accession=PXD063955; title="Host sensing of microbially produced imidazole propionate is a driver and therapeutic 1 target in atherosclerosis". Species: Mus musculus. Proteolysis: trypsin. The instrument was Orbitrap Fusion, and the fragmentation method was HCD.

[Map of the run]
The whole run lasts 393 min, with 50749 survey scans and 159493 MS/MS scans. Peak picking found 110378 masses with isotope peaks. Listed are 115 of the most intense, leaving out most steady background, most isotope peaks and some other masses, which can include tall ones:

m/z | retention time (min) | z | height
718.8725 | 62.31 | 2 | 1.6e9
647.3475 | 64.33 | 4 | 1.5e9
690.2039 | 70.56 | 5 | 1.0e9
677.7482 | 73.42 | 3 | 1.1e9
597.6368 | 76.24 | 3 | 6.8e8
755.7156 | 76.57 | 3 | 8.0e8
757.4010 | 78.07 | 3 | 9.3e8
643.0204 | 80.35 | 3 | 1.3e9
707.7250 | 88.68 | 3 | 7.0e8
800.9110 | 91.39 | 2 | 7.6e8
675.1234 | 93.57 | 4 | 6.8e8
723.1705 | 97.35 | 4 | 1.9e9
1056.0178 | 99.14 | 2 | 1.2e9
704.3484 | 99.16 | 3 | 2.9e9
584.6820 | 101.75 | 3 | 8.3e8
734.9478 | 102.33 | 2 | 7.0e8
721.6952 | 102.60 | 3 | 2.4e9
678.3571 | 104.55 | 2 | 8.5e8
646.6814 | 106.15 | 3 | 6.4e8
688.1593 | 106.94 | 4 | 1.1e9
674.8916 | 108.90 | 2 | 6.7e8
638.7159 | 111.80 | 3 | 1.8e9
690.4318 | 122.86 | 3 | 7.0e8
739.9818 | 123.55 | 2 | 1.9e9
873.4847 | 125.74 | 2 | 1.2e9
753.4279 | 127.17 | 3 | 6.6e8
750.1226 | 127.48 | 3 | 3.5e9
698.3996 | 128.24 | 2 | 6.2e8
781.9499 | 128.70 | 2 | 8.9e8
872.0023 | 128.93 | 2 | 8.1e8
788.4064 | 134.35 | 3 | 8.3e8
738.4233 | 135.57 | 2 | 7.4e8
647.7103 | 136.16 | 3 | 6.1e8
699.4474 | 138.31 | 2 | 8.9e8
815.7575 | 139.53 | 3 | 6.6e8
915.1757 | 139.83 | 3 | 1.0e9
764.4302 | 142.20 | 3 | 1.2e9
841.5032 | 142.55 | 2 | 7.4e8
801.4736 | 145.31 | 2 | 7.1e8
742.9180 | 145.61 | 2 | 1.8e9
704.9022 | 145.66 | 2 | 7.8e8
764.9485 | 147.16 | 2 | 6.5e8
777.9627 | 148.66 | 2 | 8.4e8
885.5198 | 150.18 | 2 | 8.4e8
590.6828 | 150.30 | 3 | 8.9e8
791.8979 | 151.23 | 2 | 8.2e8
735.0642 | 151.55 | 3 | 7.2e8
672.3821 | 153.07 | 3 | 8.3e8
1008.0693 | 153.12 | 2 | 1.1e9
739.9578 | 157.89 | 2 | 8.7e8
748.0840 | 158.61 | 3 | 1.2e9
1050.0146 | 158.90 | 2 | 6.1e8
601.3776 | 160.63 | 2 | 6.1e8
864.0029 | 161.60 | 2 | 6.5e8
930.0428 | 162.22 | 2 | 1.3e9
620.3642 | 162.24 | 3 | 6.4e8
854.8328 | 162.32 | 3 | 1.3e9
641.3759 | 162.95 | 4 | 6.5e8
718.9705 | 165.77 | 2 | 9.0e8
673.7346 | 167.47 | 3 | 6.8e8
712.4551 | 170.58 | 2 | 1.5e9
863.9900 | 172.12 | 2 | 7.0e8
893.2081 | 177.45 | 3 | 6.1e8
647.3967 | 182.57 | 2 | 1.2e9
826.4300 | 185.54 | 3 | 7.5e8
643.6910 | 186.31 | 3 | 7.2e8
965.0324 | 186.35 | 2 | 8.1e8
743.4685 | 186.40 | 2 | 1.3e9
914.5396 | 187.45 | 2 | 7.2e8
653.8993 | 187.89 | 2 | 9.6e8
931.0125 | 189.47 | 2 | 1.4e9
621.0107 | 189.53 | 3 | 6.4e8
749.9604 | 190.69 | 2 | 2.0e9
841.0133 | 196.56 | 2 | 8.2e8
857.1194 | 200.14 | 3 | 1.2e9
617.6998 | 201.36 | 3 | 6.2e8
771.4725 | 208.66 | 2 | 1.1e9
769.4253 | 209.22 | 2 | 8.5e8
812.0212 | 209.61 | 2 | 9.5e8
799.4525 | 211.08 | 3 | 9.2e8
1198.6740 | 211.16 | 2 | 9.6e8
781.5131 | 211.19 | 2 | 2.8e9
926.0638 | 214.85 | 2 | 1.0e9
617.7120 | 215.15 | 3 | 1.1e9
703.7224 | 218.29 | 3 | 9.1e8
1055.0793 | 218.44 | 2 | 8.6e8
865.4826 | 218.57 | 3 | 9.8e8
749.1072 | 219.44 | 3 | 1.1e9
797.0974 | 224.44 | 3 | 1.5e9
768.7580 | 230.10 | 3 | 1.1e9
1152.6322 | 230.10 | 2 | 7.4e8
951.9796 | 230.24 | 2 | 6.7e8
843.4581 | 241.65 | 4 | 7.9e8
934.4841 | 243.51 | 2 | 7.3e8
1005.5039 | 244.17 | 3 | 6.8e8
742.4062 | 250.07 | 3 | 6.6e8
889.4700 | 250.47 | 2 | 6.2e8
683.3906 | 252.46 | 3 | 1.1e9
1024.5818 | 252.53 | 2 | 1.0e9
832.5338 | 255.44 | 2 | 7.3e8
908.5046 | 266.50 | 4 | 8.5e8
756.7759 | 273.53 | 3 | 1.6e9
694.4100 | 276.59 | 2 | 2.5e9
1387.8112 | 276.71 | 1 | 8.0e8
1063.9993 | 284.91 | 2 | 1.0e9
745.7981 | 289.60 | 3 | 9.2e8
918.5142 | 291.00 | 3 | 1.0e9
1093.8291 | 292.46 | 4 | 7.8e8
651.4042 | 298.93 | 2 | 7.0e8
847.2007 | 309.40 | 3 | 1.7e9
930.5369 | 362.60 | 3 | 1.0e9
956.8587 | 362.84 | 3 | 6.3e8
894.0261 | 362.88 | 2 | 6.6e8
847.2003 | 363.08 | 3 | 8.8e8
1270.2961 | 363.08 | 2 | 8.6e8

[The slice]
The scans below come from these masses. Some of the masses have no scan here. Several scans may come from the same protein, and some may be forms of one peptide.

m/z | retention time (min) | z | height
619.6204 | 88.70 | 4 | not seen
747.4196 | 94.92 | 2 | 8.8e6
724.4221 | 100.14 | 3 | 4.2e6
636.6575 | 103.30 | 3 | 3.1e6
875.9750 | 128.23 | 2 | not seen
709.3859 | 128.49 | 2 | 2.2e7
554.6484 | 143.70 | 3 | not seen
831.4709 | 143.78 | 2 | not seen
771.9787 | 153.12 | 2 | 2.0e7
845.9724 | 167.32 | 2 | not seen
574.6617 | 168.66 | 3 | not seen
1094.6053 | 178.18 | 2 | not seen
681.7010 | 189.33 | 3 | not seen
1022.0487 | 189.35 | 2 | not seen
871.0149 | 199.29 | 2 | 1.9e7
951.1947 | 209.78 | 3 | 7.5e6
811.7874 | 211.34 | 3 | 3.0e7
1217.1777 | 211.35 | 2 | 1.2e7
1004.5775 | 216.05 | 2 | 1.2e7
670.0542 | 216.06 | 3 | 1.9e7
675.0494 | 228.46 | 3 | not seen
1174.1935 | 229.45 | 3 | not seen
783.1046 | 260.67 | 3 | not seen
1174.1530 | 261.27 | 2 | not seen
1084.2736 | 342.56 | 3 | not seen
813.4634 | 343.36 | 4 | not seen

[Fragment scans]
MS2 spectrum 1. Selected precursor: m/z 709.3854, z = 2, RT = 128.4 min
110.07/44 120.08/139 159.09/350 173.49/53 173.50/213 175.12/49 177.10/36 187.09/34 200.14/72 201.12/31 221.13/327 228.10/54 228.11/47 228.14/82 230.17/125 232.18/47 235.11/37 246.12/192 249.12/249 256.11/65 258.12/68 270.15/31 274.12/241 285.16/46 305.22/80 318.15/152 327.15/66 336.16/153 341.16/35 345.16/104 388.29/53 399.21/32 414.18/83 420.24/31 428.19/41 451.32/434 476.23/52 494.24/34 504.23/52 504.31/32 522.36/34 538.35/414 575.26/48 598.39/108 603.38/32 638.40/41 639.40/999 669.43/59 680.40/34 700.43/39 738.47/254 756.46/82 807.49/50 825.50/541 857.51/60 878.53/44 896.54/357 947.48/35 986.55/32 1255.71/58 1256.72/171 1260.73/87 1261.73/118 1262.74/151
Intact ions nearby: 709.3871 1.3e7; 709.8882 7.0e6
Ion assignments: 120.08 -> F immonium | 159.09 -> W immonium | 201.12 -> int(VT) | 221.13 -> a2 | 235.11 -> int(FS) | 246.12 -> int(SW-CO) | 249.12 -> b2 | 256.11 -> int(SW-H2O) | 258.12 -> int(WA) | 274.12 -> int(SW) | 305.22 -> intact tag | 318.15 -> b3-H2O | 327.15 -> int(SWA-H2O) | 336.16 -> b3 | 345.16 -> int(SWA) | 451.32 -> y1 | 504.23 -> b4-H2O | 538.35 -> y2 | 575.26 -> b5-H2O | 639.40 -> y3 | 738.47 -> y4 | 807.49 -> y5-H2O | 825.50 -> y5 | 878.53 -> y6-H2O | 896.54 -> y6
Candidate peptides:
1. TFSWASVTSK(+304.21) 0.99
Source protein: Ras GTPase-activating protein-binding protein 1 (G3bp1, P97855)

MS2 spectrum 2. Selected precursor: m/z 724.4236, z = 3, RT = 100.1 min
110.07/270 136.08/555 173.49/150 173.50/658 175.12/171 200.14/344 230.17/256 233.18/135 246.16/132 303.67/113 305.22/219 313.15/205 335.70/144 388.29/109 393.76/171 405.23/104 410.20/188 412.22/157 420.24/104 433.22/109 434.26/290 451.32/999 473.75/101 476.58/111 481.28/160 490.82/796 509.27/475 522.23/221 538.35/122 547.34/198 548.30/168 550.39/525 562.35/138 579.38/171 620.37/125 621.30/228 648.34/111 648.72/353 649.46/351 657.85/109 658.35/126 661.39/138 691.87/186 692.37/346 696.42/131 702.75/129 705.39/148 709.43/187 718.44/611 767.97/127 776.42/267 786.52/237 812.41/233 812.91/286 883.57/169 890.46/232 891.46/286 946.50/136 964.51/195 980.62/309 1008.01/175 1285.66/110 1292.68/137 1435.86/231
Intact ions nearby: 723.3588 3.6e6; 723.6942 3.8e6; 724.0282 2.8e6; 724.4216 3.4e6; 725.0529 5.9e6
Ion assignments: 110.07 -> H immonium | 200.14 -> a2 | 305.22 -> intact tag | 313.15 -> int(PSGA) | 393.76 -> y4++ | 410.20 -> int(PPSGA) | 412.22 -> int(PSGAV) | 433.22 -> int(TPPH) | 451.32 -> y1 | 481.28 -> a5 | 490.82 -> y6++ | 509.27 -> b5 | 550.39 -> y2 | 620.37 -> y9++ | 648.72 -> y17+++ | 649.46 -> y3 | 709.43 -> y11-H2O++ | 718.44 -> y11++ | 767.97 -> y12++ | 786.52 -> y4 | 883.57 -> y5 | 980.62 -> y6 | 1435.86 -> y11
Candidate peptides:
1. NLPPSGAVPVTGTPPHVVK(+304.21) 0.99
Source protein: Ras GTPase-activating protein-binding protein 1 (G3bp1, P97855)

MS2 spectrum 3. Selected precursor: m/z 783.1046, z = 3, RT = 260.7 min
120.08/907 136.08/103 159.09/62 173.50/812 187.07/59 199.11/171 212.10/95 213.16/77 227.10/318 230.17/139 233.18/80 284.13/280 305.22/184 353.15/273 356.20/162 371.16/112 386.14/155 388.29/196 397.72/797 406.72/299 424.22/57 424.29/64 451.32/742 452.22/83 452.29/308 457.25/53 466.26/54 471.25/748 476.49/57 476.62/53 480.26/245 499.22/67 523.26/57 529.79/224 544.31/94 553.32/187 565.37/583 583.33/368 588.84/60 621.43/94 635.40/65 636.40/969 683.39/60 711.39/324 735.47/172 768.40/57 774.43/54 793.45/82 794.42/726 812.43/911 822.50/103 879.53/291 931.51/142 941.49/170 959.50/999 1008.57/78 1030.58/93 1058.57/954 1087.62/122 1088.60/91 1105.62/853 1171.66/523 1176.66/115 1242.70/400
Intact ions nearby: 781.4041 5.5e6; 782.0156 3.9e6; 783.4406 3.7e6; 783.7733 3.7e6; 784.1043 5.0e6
Ion assignments: 120.08 -> F immonium | 187.07 -> int(EG) | 199.11 -> int(PE-CO) | 213.16 -> int(VL) | 227.10 -> int(PE) | 284.13 -> int(PEG) | 305.22 -> intact tag | 371.16 -> int(PEGS) | 424.29 -> a1 | 451.32 -> y1 | 452.29 -> b1 | 544.31 -> y8-H2O++ | 553.32 -> y8++ | 565.37 -> y2 | 583.33 -> b2 | 588.84 -> y9++ | 636.40 -> y3 | 683.39 -> a3 | 711.39 -> b3 | 735.47 -> y4 | 794.42 -> b4-H2O | 812.43 -> b4 | 822.50 -> y5 | 879.53 -> y6 | 931.51 -> a5 | 941.49 -> b5-H2O | 959.50 -> b5 | 1008.57 -> y7 | 1030.58 -> a6 | 1058.57 -> b6 | 1087.62 -> y8-H2O | 1088.60 -> y8-NH3 | 1105.62 -> y8 | 1171.66 -> b7 | 1176.66 -> y9 | 1242.70 -> b8
Candidate peptides:
1. (+304.21)-FMQTFVLAPEGSVANK(+304.21) 0.99
Source protein: Ras GTPase-activating protein-binding protein 1 (G3bp1, P97855)

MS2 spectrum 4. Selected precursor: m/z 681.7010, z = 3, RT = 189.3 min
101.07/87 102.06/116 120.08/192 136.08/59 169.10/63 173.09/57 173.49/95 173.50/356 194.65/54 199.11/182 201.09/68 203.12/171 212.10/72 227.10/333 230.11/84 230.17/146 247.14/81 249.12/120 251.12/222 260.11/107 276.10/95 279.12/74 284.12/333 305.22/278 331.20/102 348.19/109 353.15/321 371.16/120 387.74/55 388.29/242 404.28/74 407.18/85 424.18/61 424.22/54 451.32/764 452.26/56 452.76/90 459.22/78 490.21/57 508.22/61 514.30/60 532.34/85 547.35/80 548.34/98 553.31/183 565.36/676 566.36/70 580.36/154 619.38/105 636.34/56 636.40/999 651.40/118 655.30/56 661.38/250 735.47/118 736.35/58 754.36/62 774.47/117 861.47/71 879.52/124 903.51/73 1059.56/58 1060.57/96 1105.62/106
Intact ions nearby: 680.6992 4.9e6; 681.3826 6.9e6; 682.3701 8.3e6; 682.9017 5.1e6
Compared with scan 3, the neutral mass is about 304.21 Da lighter. The peaks in common include that scan's y1, y2, y3, y4, y6, y8 and y8++. Shifted by that mass: that scan's b2 to 279.12, b3 to 407.18, b4 to 508.22, b5 to 655.30, b6 to 754.36.
Ion assignments: 101.07 -> Q immonium | 102.06 -> E immonium | 120.08 -> F immonium | 169.10 -> int(AP) | 199.11 -> int(PE-CO) | 212.10 -> int(QT-H2O) | 227.10 -> int(PE) | 230.11 -> int(QT) | 247.14 -> int(FV) | 249.12 -> int(TF) | 251.12 -> a2 | 260.11 -> int(MQ) | 279.12 -> b2 | 284.12 -> int(PEG) | 305.22 -> intact tag | 348.19 -> int(TFV) | 371.16 -> int(PEGS) | 407.18 -> b3 | 451.32 -> y1 | 490.21 -> b4-H2O | 508.22 -> b4 | 548.34 -> y2-NH3 | 553.31 -> y8++ | 565.36 -> y2 | 619.38 -> y3-NH3 | 636.40 -> y3 | 655.30 -> b5 | 735.47 -> y4 | 736.35 -> b6-H2O | 754.36 -> b6 | 879.52 -> y6 | 1105.62 -> y8
Candidate peptides:
1. FMQTFVLAPEGSVANK(+304.21) 0.99
Source protein: Ras GTPase-activating protein-binding protein 1 (G3bp1, P97855)

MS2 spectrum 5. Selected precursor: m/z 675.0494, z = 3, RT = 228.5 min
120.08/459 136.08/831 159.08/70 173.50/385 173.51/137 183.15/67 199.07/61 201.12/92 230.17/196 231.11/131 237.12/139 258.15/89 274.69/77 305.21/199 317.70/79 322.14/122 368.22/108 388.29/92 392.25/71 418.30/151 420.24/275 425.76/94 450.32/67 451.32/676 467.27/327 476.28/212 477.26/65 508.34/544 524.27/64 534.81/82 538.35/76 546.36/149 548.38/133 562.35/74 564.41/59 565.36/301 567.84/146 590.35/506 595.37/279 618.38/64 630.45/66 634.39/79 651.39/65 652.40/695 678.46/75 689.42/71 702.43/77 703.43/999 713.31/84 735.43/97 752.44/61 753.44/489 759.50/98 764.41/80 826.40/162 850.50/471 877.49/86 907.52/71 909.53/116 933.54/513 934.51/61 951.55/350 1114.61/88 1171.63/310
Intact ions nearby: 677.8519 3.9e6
Ion assignments: 120.08 -> F immonium | 136.08 -> Y immonium | 159.08 -> int(TG) | 201.12 -> int(VT) | 258.15 -> int(GVT) | 305.21 -> intact tag | 317.70 -> y4-H2O++ | 322.14 -> int(TYG) | 368.22 -> y5-H2O++ | 392.25 -> a1 | 420.24 -> b1 | 451.32 -> y1 | 477.26 -> b2 | 508.34 -> y2 | 562.35 -> a3 | 590.35 -> b3 | 595.37 -> y3 | 634.39 -> y4-H2O | 652.40 -> y4 | 703.43 -> b4 | 735.43 -> y5-H2O | 753.44 -> y5 | 850.50 -> b5 | 909.53 -> y7 | 933.54 -> b6-H2O | 951.55 -> b6 | 1114.61 -> b7 | 1171.63 -> b8
Candidate peptides:
1. (+304.21)-N(+0.98)GLLFTYGVTGSGK(+304.21) 0.99
Source protein: Kinesin-like protein KIF23 (Kif23, E9Q5G3)

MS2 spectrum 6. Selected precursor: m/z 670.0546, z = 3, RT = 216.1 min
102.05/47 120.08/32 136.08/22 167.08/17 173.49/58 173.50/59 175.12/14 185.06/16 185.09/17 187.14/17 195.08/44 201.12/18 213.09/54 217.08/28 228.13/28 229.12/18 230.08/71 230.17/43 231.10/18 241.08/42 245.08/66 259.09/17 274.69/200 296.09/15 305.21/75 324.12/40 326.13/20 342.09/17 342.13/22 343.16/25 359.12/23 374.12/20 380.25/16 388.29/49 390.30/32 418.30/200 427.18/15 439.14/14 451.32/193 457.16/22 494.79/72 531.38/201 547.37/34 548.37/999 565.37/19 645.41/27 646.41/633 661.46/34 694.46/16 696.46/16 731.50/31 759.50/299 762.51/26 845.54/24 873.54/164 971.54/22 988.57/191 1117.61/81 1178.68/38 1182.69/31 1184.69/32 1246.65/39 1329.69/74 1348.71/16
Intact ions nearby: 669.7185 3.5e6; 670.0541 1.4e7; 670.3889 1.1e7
Ion assignments: 102.05 -> E immonium | 201.12 -> int(LD-CO) | 213.09 -> int(ET-H2O) | 217.08 -> int(DE-CO) | 228.13 -> int(IN) | 229.12 -> int(LD) | 230.08 -> int(ND) | 231.10 -> int(ET) | 241.08 -> int(EE-H2O) | 245.08 -> int(DE) | 259.09 -> int(EE) | 274.69 -> y2++ | 305.21 -> intact tag | 343.16 -> int(DIN) | 359.12 -> int(NDE) | 374.12 -> int(DEE) | 390.30 -> a1 | 418.30 -> b1 | 451.32 -> y1 | 531.38 -> b2 | 548.37 -> y2 | 646.41 -> b3 | 661.46 -> y3 | 731.50 -> a4 | 759.50 -> b4 | 762.51 -> y4 | 845.54 -> a5 | 873.54 -> b5 | 971.54 -> b6-NH3 | 988.57 -> b6 | 1117.61 -> b7 | 1246.65 -> b8 | 1329.69 -> b9-H2O
Candidate peptides:
1. (+304.21)-LLDINDEETLPK(+304.21) 0.99
Source protein: Kinesin-like protein KIF23 (Kif23, E9Q5G3)

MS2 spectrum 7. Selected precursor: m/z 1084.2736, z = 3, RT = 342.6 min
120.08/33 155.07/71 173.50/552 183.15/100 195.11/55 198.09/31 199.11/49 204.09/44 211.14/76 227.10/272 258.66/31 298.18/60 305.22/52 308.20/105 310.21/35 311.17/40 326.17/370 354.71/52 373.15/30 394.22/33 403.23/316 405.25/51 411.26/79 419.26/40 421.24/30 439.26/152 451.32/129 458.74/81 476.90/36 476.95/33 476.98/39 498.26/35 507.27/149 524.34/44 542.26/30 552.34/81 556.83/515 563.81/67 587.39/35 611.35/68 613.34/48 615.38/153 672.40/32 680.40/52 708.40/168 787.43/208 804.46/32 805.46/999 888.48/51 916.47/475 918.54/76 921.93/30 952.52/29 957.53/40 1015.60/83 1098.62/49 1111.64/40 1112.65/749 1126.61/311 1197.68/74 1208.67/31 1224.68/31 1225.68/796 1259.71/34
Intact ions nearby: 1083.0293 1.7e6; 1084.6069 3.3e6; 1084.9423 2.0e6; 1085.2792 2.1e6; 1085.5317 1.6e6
Ion assignments: 120.08 -> F immonium | 183.15 -> int(PL-CO) | 195.11 -> int(PP) | 199.11 -> int(EP-CO) | 211.14 -> int(PL) | 227.10 -> int(EP) | 305.22 -> intact tag | 308.20 -> int(PPL) | 310.21 -> int(PLV) | 311.17 -> int(GPVG) | 326.17 -> int(VPE) | 354.71 -> y3++ | 403.23 -> y4++ | 405.25 -> int(PPLP) | 419.26 -> b2 | 439.26 -> int(EPLV) | 451.32 -> y1 | 552.34 -> int(PEVIL) | 556.83 -> y7++ | 587.39 -> a4 | 611.35 -> y2 | 615.38 -> b4 | 672.40 -> b5 | 680.40 -> int(PEVILQ) | 708.40 -> y3 | 787.43 -> b6 | 805.46 -> y4 | 888.48 -> a7 | 916.47 -> b7 | 918.54 -> y5 | 1015.60 -> y6 | 1098.62 -> a9 | 1112.65 -> y7 | 1126.61 -> b9 | 1197.68 -> a10 | 1225.68 -> b10 | 1259.71 -> y8
Candidate peptides:
1. (+304.21)-GGPVGDEPLVPEVILQSFPPLPPC(+57.02)K(+304.21) 0.99
Source protein: Kinesin-like protein KIF23 (Kif23, E9Q5G3)

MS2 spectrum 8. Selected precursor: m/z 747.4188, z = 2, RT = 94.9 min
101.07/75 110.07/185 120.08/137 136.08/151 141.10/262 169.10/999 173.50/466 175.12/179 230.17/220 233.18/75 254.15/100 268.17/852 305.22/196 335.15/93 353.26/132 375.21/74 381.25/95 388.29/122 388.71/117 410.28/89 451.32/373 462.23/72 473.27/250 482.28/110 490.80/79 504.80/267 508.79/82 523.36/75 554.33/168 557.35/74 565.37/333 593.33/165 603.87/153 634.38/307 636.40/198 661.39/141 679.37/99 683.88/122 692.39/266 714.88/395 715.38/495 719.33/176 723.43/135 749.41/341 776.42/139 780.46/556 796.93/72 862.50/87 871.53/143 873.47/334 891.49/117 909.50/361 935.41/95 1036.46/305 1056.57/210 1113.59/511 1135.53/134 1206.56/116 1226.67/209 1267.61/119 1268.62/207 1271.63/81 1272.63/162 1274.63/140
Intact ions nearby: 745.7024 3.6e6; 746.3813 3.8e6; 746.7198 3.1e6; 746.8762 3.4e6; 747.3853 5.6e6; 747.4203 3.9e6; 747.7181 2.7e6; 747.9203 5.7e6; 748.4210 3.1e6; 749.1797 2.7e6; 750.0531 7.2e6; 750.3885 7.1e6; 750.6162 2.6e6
Ion assignments: 120.08 -> F immonium | 141.10 -> a2 | 169.10 -> b2 | 268.17 -> b3 | 305.22 -> intact tag | 353.26 -> a4 | 381.25 -> b4 | 451.32 -> y1 | 565.37 -> y2 | 636.40 -> y3 | 723.43 -> y4 | 780.46 -> y5 | 891.49 -> y6-H2O | 909.50 -> y6 | 1056.57 -> y7 | 1113.59 -> y8 | 1226.67 -> y9
Candidate peptides:
1. PAVLGFEGSANK(+304.21) 0.99
Source protein: tRNA N6-adenosine threonylcarbamoyltransferase (Osgep, Q8BWU5)

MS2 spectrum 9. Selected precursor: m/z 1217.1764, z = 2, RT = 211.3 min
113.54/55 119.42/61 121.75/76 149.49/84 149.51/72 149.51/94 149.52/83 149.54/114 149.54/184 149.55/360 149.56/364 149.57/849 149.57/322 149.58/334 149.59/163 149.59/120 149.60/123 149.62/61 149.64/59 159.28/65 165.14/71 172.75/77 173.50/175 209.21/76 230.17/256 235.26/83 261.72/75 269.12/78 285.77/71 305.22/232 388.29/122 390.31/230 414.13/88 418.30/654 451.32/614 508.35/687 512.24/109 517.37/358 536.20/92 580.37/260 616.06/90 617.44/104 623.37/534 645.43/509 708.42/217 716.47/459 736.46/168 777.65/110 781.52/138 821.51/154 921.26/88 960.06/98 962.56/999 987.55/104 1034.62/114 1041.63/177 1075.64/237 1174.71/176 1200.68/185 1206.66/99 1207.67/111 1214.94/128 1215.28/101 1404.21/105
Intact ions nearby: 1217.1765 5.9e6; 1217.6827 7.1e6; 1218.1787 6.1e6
Ion assignments: 305.22 -> intact tag | 390.31 -> a1 | 418.30 -> b1 | 451.32 -> y1 | 512.24 -> int(PLDAD) | 517.37 -> b2 | 580.37 -> y2 | 617.44 -> a3 | 645.43 -> b3 | 708.42 -> y3 | 716.47 -> b4 | 821.51 -> y4 | 1034.62 -> y6 | 1041.63 -> b7
Candidate peptides:
1. (+304.21)-LVQAPLDADGDNVLQEK(+304.21) 0.99
Source protein: Kinesin-like protein KIF23 (Kif23, E9Q5G3)

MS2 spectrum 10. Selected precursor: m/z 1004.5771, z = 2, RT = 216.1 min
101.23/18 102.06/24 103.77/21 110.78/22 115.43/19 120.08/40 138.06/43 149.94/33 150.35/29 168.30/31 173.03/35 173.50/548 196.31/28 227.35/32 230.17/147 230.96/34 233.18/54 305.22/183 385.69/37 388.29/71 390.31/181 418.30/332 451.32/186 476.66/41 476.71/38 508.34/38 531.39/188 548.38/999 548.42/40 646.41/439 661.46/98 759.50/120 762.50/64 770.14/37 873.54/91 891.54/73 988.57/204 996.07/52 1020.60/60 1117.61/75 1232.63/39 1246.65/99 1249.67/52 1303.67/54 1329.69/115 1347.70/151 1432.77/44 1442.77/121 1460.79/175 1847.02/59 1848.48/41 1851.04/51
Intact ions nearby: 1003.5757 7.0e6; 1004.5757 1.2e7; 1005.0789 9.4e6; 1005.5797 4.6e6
Same neutral mass as scan 6, at another charge and at about the same time. Recurring here: scan 6's b5, b6, b7, b8, y1, y2, y3 and y4.
Ion assignments: 102.06 -> E immonium | 305.22 -> intact tag | 390.31 -> a1 | 418.30 -> b1 | 451.32 -> y1 | 531.39 -> b2 | 548.38 -> y2 | 646.41 -> b3 | 661.46 -> y3 | 759.50 -> b4 | 762.50 -> y4 | 873.54 -> b5 | 891.54 -> y5 | 988.57 -> b6 | 996.07 -> precursor-NH3++ | 1020.60 -> y6 | 1117.61 -> b7 | 1232.63 -> y8-NH3 | 1246.65 -> b8 | 1249.67 -> y8 | 1329.69 -> b9-H2O | 1347.70 -> b9 | 1442.77 -> b10-H2O | 1460.79 -> b10
Candidate peptides:
1. (+304.21)-LLDINDEETLPK(+304.21) 0.99
Source protein: Kinesin-like protein KIF23 (Kif23, E9Q5G3)

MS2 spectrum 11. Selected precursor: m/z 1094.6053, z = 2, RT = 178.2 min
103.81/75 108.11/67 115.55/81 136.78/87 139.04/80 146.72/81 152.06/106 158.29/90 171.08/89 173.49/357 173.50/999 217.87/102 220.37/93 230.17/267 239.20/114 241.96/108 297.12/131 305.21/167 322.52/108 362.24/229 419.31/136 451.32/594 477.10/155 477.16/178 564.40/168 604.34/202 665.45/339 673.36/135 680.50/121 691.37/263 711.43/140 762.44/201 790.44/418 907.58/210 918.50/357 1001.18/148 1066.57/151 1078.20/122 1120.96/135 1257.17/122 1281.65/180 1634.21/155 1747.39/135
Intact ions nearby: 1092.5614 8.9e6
Ion assignments: 305.21 -> intact tag | 362.24 -> b1 | 451.32 -> y1 | 564.40 -> y2 | 604.34 -> b4 | 665.45 -> y3 | 673.36 -> b5-H2O | 691.37 -> b5 | 762.44 -> a6 | 790.44 -> b6 | 907.58 -> y5 | 918.50 -> b7 | 1281.65 -> b10
Candidate peptides:
1. (+304.21)-GGGQSVQFTDIETLK(+304.21) 0.99
Source protein: Kinesin-like protein KIF23 (Kif23, E9Q5G3)

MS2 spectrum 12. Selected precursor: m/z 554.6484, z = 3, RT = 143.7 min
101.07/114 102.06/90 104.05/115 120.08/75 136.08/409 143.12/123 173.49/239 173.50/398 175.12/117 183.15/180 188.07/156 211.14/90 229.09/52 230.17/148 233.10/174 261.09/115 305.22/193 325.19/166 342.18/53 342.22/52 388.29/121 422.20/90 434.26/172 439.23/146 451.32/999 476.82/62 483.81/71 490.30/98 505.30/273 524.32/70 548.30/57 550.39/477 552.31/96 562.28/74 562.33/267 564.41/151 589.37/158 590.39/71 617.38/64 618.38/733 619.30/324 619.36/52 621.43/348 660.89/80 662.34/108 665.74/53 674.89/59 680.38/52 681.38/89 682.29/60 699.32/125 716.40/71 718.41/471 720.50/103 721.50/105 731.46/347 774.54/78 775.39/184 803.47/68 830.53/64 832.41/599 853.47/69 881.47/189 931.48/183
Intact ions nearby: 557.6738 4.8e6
Ion assignments: 102.06 -> E immonium | 175.12 -> y1 | 305.22 -> intact tag | 434.26 -> b1 | 505.30 -> b2 | 562.28 -> y4 | 590.39 -> a3 | 618.38 -> b3 | 619.30 -> y5 | 731.46 -> b4 | 775.39 -> y7 | 830.53 -> b5 | 832.41 -> y8 | 931.48 -> y9
Candidate peptides:
1. (+304.21)-EALIVGGVGC(+57.02)NLR 0.99
Source protein: tRNA N6-adenosine threonylcarbamoyltransferase (Osgep, Q8BWU5)

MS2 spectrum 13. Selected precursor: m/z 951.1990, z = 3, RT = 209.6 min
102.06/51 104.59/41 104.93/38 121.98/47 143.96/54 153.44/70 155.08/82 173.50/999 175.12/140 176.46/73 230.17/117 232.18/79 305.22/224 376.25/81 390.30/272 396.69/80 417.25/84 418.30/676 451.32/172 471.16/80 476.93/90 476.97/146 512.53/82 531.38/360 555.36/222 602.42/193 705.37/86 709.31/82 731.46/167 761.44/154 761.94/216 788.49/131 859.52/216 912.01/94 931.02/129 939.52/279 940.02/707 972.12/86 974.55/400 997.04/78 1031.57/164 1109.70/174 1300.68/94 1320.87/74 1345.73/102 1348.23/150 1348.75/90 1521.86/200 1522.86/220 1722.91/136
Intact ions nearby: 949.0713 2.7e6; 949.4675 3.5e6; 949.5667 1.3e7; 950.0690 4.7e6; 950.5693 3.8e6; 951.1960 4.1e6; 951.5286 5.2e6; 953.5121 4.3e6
Ion assignments: 102.06 -> E immonium | 155.08 -> int(GP) | 175.12 -> y1 | 305.22 -> intact tag | 390.30 -> a1 | 417.25 -> y3 | 418.30 -> b1 | 531.38 -> b2 | 555.36 -> y6++ | 602.42 -> b3 | 731.46 -> b4 | 761.44 -> y10++ | 761.94 -> y10++ 13C | 788.49 -> b5 | 859.52 -> b6 | 939.52 -> y14++ | 974.55 -> b7 | 997.04 -> y15++ | 1031.57 -> b8 | 1109.70 -> y6 | 1521.86 -> y10 | 1522.86 -> y10 13C
Candidate peptides:
1. (+304.21)-IIAEGAN(+0.98)GPTTPEADK(+304.21)IFLER 0.99
Source protein: Glutamate dehydrogenase 1, mitochondrial (Glud1, P26443)

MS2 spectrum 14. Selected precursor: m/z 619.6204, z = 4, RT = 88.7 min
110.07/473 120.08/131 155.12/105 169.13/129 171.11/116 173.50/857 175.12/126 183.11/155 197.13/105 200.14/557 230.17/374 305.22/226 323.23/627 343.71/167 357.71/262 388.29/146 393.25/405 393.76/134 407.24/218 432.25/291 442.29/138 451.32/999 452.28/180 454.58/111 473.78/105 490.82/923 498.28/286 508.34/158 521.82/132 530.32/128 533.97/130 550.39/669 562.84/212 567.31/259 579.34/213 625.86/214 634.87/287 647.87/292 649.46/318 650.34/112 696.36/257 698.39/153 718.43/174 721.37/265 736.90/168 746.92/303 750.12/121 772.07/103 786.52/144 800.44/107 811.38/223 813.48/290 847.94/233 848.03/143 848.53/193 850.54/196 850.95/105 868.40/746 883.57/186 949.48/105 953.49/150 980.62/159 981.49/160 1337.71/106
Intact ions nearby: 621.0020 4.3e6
Against scan 2, the neutral mass is about 304.20 Da heavier. Recurring here: scan 2's y2, y3, y4, y4++, y5, y6, y6++ and y11++. Moved by the same mass: that scan's b5 to 813.48.
Ion assignments: 110.07 -> H immonium | 305.22 -> intact tag | 393.76 -> y4++ | 442.29 -> y5++ | 451.32 -> y1 | 490.82 -> y6++ | 550.39 -> y2 | 649.46 -> y3 | 718.43 -> y11++ | 786.52 -> y4 | 813.48 -> b5 | 883.57 -> y5 | 980.62 -> y6
Candidate peptides:
1. (+304.21)-NLPPSGAVPVTGTPPHVVK(+304.21) 0.90
Source protein: Ras GTPase-activating protein-binding protein 1 (G3bp1, P97855)

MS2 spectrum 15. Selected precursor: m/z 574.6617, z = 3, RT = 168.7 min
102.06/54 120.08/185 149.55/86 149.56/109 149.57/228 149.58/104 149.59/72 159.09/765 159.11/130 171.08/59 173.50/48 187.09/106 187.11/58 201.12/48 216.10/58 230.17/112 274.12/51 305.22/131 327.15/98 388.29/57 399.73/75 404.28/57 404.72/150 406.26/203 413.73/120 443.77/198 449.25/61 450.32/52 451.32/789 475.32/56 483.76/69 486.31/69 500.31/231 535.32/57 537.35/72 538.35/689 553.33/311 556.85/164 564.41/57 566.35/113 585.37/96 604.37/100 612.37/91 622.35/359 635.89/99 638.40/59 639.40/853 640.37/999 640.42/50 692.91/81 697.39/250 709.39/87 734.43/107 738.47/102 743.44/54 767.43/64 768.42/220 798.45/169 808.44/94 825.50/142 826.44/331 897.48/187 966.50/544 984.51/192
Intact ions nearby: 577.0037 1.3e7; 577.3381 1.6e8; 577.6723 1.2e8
Against scan 1, this peptide measures about 304.21 Da heavier. Shared peaks include that scan's y1, y2, y3, y4 and y5. Moved by the same mass: scan 1's b2 to 553.33, b3 to 640.37.
Ion assignments: 120.08 -> F immonium | 159.09 -> W immonium | 159.11 -> int(SV-CO) | 187.11 -> int(SV) | 201.12 -> int(VT) | 274.12 -> int(SW) | 305.22 -> intact tag | 406.26 -> b1 | 451.32 -> y1 | 535.32 -> b2-H2O | 538.35 -> y2 | 553.33 -> b2 | 612.37 -> a3 | 622.35 -> b3-H2O | 639.40 -> y3 | 640.37 -> b3 | 738.47 -> y4 | 798.45 -> a4 | 808.44 -> b4-H2O | 825.50 -> y5 | 826.44 -> b4 | 897.48 -> b5 | 966.50 -> b6-H2O | 984.51 -> b6
Candidate peptides:
1. (+304.21)-TFSWASVTSK(+304.21) 0.99
Source protein: Ras GTPase-activating protein-binding protein 1 (G3bp1, P97855)

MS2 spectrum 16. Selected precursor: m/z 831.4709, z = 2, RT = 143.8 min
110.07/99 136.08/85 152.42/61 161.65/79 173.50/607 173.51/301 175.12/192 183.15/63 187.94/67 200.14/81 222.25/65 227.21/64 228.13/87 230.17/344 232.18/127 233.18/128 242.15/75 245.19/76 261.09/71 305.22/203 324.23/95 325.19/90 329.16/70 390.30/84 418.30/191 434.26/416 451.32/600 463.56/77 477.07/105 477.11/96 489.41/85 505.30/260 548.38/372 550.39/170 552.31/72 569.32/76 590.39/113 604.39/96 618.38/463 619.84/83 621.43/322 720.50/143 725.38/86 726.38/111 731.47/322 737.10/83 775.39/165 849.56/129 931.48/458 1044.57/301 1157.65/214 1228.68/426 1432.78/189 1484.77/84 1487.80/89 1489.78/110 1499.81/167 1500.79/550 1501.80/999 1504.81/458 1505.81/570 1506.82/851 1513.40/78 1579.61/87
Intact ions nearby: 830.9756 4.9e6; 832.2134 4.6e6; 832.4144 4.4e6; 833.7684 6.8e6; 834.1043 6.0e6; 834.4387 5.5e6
The same neutral mass as scan 12, at another charge and at about the same time. Recurring here: that scan's b1, b2, b3, b4, y1, y7 and y9.
Ion assignments: 175.12 -> y1 | 305.22 -> intact tag | 434.26 -> b1 | 505.30 -> b2 | 590.39 -> a3 | 618.38 -> b3 | 731.47 -> b4 | 775.39 -> y7 | 931.48 -> y9 | 1044.57 -> y10 | 1157.65 -> y11 | 1228.68 -> y12
Candidate peptides:
1. (+304.21)-EALIVGGVGC(+57.02)NLR 0.99
Source protein: tRNA N6-adenosine threonylcarbamoyltransferase (Osgep, Q8BWU5)

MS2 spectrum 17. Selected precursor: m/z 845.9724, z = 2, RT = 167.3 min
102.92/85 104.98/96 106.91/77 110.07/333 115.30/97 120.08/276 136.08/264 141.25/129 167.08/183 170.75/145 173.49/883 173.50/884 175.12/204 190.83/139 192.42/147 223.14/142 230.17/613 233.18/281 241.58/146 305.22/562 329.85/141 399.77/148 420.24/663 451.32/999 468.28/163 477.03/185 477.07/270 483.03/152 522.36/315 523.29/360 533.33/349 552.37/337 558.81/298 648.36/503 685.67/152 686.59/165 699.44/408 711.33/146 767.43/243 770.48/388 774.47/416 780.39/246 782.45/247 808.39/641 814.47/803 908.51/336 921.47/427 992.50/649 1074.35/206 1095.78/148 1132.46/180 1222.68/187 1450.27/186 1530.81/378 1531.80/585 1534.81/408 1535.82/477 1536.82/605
Ion assignments: 120.08 -> F immonium | 305.22 -> intact tag | 420.24 -> b1 | 451.32 -> y1 | 533.33 -> b2 | 552.37 -> y2 | 648.36 -> b3 | 699.44 -> y3 | 770.48 -> y4 | 780.39 -> a4 | 808.39 -> b4 | 921.47 -> b5 | 992.50 -> b6
Candidate peptides:
1. (+304.21)-DIDC(+57.02)IAFTK(+304.21) 0.99
Source protein: tRNA N6-adenosine threonylcarbamoyltransferase (Osgep, Q8BWU5)

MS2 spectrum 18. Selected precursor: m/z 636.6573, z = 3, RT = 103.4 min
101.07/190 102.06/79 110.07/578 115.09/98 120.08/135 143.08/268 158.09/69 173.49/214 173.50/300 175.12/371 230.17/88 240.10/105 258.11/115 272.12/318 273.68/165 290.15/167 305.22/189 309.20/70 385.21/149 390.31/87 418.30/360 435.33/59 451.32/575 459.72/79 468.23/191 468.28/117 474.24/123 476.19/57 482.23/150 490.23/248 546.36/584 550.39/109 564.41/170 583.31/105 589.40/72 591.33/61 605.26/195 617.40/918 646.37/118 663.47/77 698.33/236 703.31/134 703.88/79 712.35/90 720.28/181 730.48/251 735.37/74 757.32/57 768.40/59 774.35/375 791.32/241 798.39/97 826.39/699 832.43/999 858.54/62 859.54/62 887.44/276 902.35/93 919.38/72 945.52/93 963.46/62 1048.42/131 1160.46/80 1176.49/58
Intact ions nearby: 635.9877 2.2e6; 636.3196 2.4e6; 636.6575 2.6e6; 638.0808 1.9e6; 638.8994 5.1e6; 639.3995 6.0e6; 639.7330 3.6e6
Ion assignments: no ion series assigned
Candidate peptides: unassigned

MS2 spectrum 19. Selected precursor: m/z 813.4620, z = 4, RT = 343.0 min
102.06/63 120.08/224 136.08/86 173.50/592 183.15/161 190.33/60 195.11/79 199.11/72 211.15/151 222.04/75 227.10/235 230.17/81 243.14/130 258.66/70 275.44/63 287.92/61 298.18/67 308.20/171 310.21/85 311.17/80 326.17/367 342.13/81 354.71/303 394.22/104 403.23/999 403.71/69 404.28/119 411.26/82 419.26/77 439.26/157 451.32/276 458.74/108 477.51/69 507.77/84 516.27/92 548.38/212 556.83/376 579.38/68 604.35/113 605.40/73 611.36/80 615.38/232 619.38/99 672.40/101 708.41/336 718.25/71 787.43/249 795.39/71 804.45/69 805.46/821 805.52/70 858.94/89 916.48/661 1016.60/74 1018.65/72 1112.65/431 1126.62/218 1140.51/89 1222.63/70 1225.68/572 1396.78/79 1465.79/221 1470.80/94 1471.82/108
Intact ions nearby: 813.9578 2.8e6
The same neutral mass as scan 7, in a different charge state and at about the same time. The peaks in common include scan 7's y1, y2, y3, y3++, y4, y4++, y7 and y7++.
Ion assignments: 102.06 -> E immonium | 120.08 -> F immonium | 183.15 -> int(PL-CO) | 195.11 -> int(PP) | 199.11 -> int(EP-CO) | 211.15 -> int(PL) | 227.10 -> int(EP) | 308.20 -> int(PPL) | 310.21 -> int(PLV) | 311.17 -> int(GPVG) | 326.17 -> int(VPE) | 342.13 -> int(DEP) | 354.71 -> y3++ | 403.23 -> y4++ | 419.26 -> b2 | 439.26 -> int(EPLV) | 451.32 -> y1 | 556.83 -> y7++ | 611.36 -> y2 | 615.38 -> b4 | 672.40 -> b5 | 708.41 -> y3 | 787.43 -> b6 | 805.46 -> y4 | 916.48 -> b7 | 1112.65 -> y7 | 1126.62 -> b9 | 1225.68 -> b10
Candidate peptides:
1. (+304.21)-GGPVGDEPLVPEVILQSFPPLPPC(+57.02)K(+304.21) 0.90
Source protein: Kinesin-like protein KIF23 (Kif23, E9Q5G3)

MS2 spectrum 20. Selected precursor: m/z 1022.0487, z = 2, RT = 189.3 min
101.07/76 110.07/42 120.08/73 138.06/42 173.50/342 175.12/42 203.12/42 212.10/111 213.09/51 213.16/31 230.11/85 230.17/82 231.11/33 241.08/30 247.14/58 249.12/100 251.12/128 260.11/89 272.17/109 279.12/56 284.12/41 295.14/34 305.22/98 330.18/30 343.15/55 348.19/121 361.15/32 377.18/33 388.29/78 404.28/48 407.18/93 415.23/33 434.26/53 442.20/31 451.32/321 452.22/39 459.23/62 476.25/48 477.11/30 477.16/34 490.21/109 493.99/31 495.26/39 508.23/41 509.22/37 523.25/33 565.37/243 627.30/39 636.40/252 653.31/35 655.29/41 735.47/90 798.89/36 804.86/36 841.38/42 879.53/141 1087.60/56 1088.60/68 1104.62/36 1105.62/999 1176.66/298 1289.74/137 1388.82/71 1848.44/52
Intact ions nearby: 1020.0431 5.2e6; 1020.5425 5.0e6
Same neutral mass as scan 4, in a different charge state and at about the same time. Shared peaks include that scan's b4, b5, y1, y2, y3, y4, y6 and y8.
Ion assignments: 101.07 -> Q immonium | 120.08 -> F immonium | 212.10 -> int(QT-H2O) | 213.16 -> int(VL) | 230.11 -> int(QT) | 231.11 -> int(TF-H2O) | 247.14 -> int(FV) | 249.12 -> int(TF) | 251.12 -> a2 | 260.11 -> int(MQ) | 279.12 -> b2 | 284.12 -> int(PEG) | 305.22 -> intact tag | 330.18 -> int(TFV-H2O) | 343.15 -> int(MQT-H2O) | 348.19 -> int(TFV) | 361.15 -> int(MQT) | 377.18 -> int(QTF) | 407.18 -> b3 | 451.32 -> y1 | 476.25 -> int(QTFV) | 490.21 -> b4-H2O | 508.23 -> b4 | 565.37 -> y2 | 627.30 -> a5 | 636.40 -> y3 | 655.29 -> b5 | 735.47 -> y4 | 879.53 -> y6 | 1087.60 -> y8-H2O | 1088.60 -> y8-NH3 | 1105.62 -> y8 | 1176.66 -> y9 | 1289.74 -> y10 | 1388.82 -> y11
Candidate peptides:
1. FMQTFVLAPEGSVANK(+304.21) 0.99
Source protein: Ras GTPase-activating protein-binding protein 1 (G3bp1, P97855)

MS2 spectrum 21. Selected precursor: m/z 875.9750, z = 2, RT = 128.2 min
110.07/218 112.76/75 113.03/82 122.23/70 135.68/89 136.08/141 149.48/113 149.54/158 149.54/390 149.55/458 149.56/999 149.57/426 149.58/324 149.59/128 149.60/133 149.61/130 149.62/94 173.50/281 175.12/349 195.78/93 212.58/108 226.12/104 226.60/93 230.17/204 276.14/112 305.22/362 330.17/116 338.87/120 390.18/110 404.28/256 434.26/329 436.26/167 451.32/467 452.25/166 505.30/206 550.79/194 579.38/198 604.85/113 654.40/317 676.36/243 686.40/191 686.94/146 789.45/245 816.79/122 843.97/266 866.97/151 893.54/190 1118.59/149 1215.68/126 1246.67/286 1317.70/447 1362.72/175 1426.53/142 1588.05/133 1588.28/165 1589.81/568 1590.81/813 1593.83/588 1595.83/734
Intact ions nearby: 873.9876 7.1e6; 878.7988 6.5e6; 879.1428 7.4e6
Ion assignments: 175.12 -> y1 | 305.22 -> intact tag | 434.26 -> b1 | 505.30 -> b2 | 676.36 -> b4 | 789.45 -> b5 | 866.97 -> precursor-H2O++ | 1118.59 -> b8 | 1246.67 -> y11 | 1317.70 -> y12 | 1362.72 -> b10
Candidate peptides:
1. (+304.21)-EAGNINQSLMTLR 0.99
Source protein: Kinesin-like protein KIF23 (Kif23, E9Q5G3)

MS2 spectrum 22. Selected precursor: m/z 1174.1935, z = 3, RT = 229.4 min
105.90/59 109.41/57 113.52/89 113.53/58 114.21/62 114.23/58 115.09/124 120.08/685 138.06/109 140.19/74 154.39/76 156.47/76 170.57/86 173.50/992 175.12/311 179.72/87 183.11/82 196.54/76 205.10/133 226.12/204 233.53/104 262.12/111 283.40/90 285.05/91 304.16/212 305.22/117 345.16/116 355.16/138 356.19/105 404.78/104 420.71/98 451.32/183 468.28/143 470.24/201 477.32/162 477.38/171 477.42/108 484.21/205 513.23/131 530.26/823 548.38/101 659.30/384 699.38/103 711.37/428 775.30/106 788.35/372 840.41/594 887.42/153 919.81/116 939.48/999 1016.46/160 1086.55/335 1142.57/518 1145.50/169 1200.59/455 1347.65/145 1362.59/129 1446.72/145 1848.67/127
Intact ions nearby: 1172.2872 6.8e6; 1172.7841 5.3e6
Ion assignments: 120.08 -> F immonium | 175.12 -> y1 | 205.10 -> int(FG) | 226.12 -> int(PQ) | 262.12 -> int(FGG) | 304.16 -> y2 | 305.22 -> intact tag | 355.16 -> int(EPQ) | 468.28 -> b1 | 484.21 -> int(EPQE) | 513.23 -> y4-NH3 | 530.26 -> y4 | 659.30 -> y5 | 711.37 -> b3 | 788.35 -> y6 | 840.41 -> b4 | 887.42 -> y7 | 939.48 -> b5 | 1016.46 -> y8 | 1086.55 -> b6 | 1145.50 -> y9 | 1200.59 -> b8 | 1347.65 -> b9 | 1446.72 -> b10
Candidate peptides:
1. (+304.21)-YQDEVFGGFVTEPQEESEEEVEEPEER 0.99
Source protein: Ras GTPase-activating protein-binding protein 1 (G3bp1, P97855)

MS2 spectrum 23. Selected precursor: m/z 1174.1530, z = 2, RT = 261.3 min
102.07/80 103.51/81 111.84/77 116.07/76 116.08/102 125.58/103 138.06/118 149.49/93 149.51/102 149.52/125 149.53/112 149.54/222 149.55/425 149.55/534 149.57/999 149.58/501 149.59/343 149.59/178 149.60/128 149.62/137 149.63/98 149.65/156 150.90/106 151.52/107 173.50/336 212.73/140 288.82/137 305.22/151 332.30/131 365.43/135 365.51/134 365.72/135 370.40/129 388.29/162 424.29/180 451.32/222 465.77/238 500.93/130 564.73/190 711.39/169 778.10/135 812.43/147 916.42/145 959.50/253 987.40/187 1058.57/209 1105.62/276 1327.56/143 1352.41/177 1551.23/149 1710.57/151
Same neutral mass as scan 3, at another charge. The peaks in common include that scan's b3, b4, b5, b6, y1 and y8.
Ion assignments: 305.22 -> intact tag | 424.29 -> a1 | 451.32 -> y1 | 711.39 -> b3 | 812.43 -> b4 | 959.50 -> b5 | 1058.57 -> b6 | 1105.62 -> y8
Candidate peptides:
1. (+304.21)-FMQTFVLAPEGSVANK(+304.21) 0.90
Source protein: Ras GTPase-activating protein-binding protein 1 (G3bp1, P97855)

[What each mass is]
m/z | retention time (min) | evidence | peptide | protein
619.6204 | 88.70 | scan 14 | (+304.21)-NLPPSGAVPVTGTPPHVVK(+304.21) | G3bp1
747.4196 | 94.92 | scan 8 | PAVLGFEGSANK(+304.21) | Osgep
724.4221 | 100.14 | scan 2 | NLPPSGAVPVTGTPPHVVK(+304.21) | G3bp1
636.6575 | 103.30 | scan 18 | not assigned | -
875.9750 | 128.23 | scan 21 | (+304.21)-EAGNINQSLMTLR | Kif23
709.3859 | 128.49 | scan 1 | TFSWASVTSK(+304.21) | G3bp1
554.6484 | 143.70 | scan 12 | (+304.21)-EALIVGGVGC(+57.02)NLR | Osgep
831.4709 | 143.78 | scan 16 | (+304.21)-EALIVGGVGC(+57.02)NLR | Osgep
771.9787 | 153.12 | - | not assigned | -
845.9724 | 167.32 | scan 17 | (+304.21)-DIDC(+57.02)IAFTK(+304.21) | Osgep
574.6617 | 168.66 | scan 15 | (+304.21)-TFSWASVTSK(+304.21) | G3bp1
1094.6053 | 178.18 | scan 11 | (+304.21)-GGGQSVQFTDIETLK(+304.21) | Kif23
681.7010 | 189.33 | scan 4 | FMQTFVLAPEGSVANK(+304.21) | G3bp1
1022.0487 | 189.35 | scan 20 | FMQTFVLAPEGSVANK(+304.21) | G3bp1
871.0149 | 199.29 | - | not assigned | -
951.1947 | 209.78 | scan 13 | (+304.21)-IIAEGAN(+0.98)GPTTPEADK(+304.21)IFLER | Glud1
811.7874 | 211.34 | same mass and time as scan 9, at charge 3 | (+304.21)-LVQAPLDADGDNVLQEK(+304.21) | Kif23
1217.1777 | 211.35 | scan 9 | (+304.21)-LVQAPLDADGDNVLQEK(+304.21) | Kif23
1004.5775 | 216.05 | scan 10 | (+304.21)-LLDINDEETLPK(+304.21) | Kif23
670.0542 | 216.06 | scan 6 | (+304.21)-LLDINDEETLPK(+304.21) | Kif23
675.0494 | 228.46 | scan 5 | (+304.21)-N(+0.98)GLLFTYGVTGSGK(+304.21) | Kif23
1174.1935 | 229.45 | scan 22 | (+304.21)-YQDEVFGGFVTEPQEESEEEVEEPEER | G3bp1
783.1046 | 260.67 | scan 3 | (+304.21)-FMQTFVLAPEGSVANK(+304.21) | G3bp1
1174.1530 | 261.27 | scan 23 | (+304.21)-FMQTFVLAPEGSVANK(+304.21) | G3bp1
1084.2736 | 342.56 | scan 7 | (+304.21)-GGPVGDEPLVPEVILQSFPPLPPC(+57.02)K(+304.21) | Kif23
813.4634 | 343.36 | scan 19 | (+304.21)-GGPVGDEPLVPEVILQSFPPLPPC(+57.02)K(+304.21) | Kif23

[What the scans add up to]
- Scans 1, 2, 3, 4, 14, 15, 20, 22 and 23: 4 peptides of Ras GTPase-activating protein-binding protein 1 (G3bp1, P97855). These scans cover residues 108-123, 133-159 and 246-274 of its 465 residues.
- Scans 5, 6, 7, 9, 10, 11, 19 and 21: 6 peptides of Kinesin-like protein KIF23 (Kif23, E9Q5G3). These scans cover residues 105-118, 309-325, 356-368, 461-497 and 878-892 of its 953 residues.
- Scans 8, 12, 16 and 17: 3 peptides of tRNA N6-adenosine threonylcarbamoyltransferase (Osgep, Q8BWU5). These scans cover residues 2-13, 70-78 and 256-268 of its 335 residues.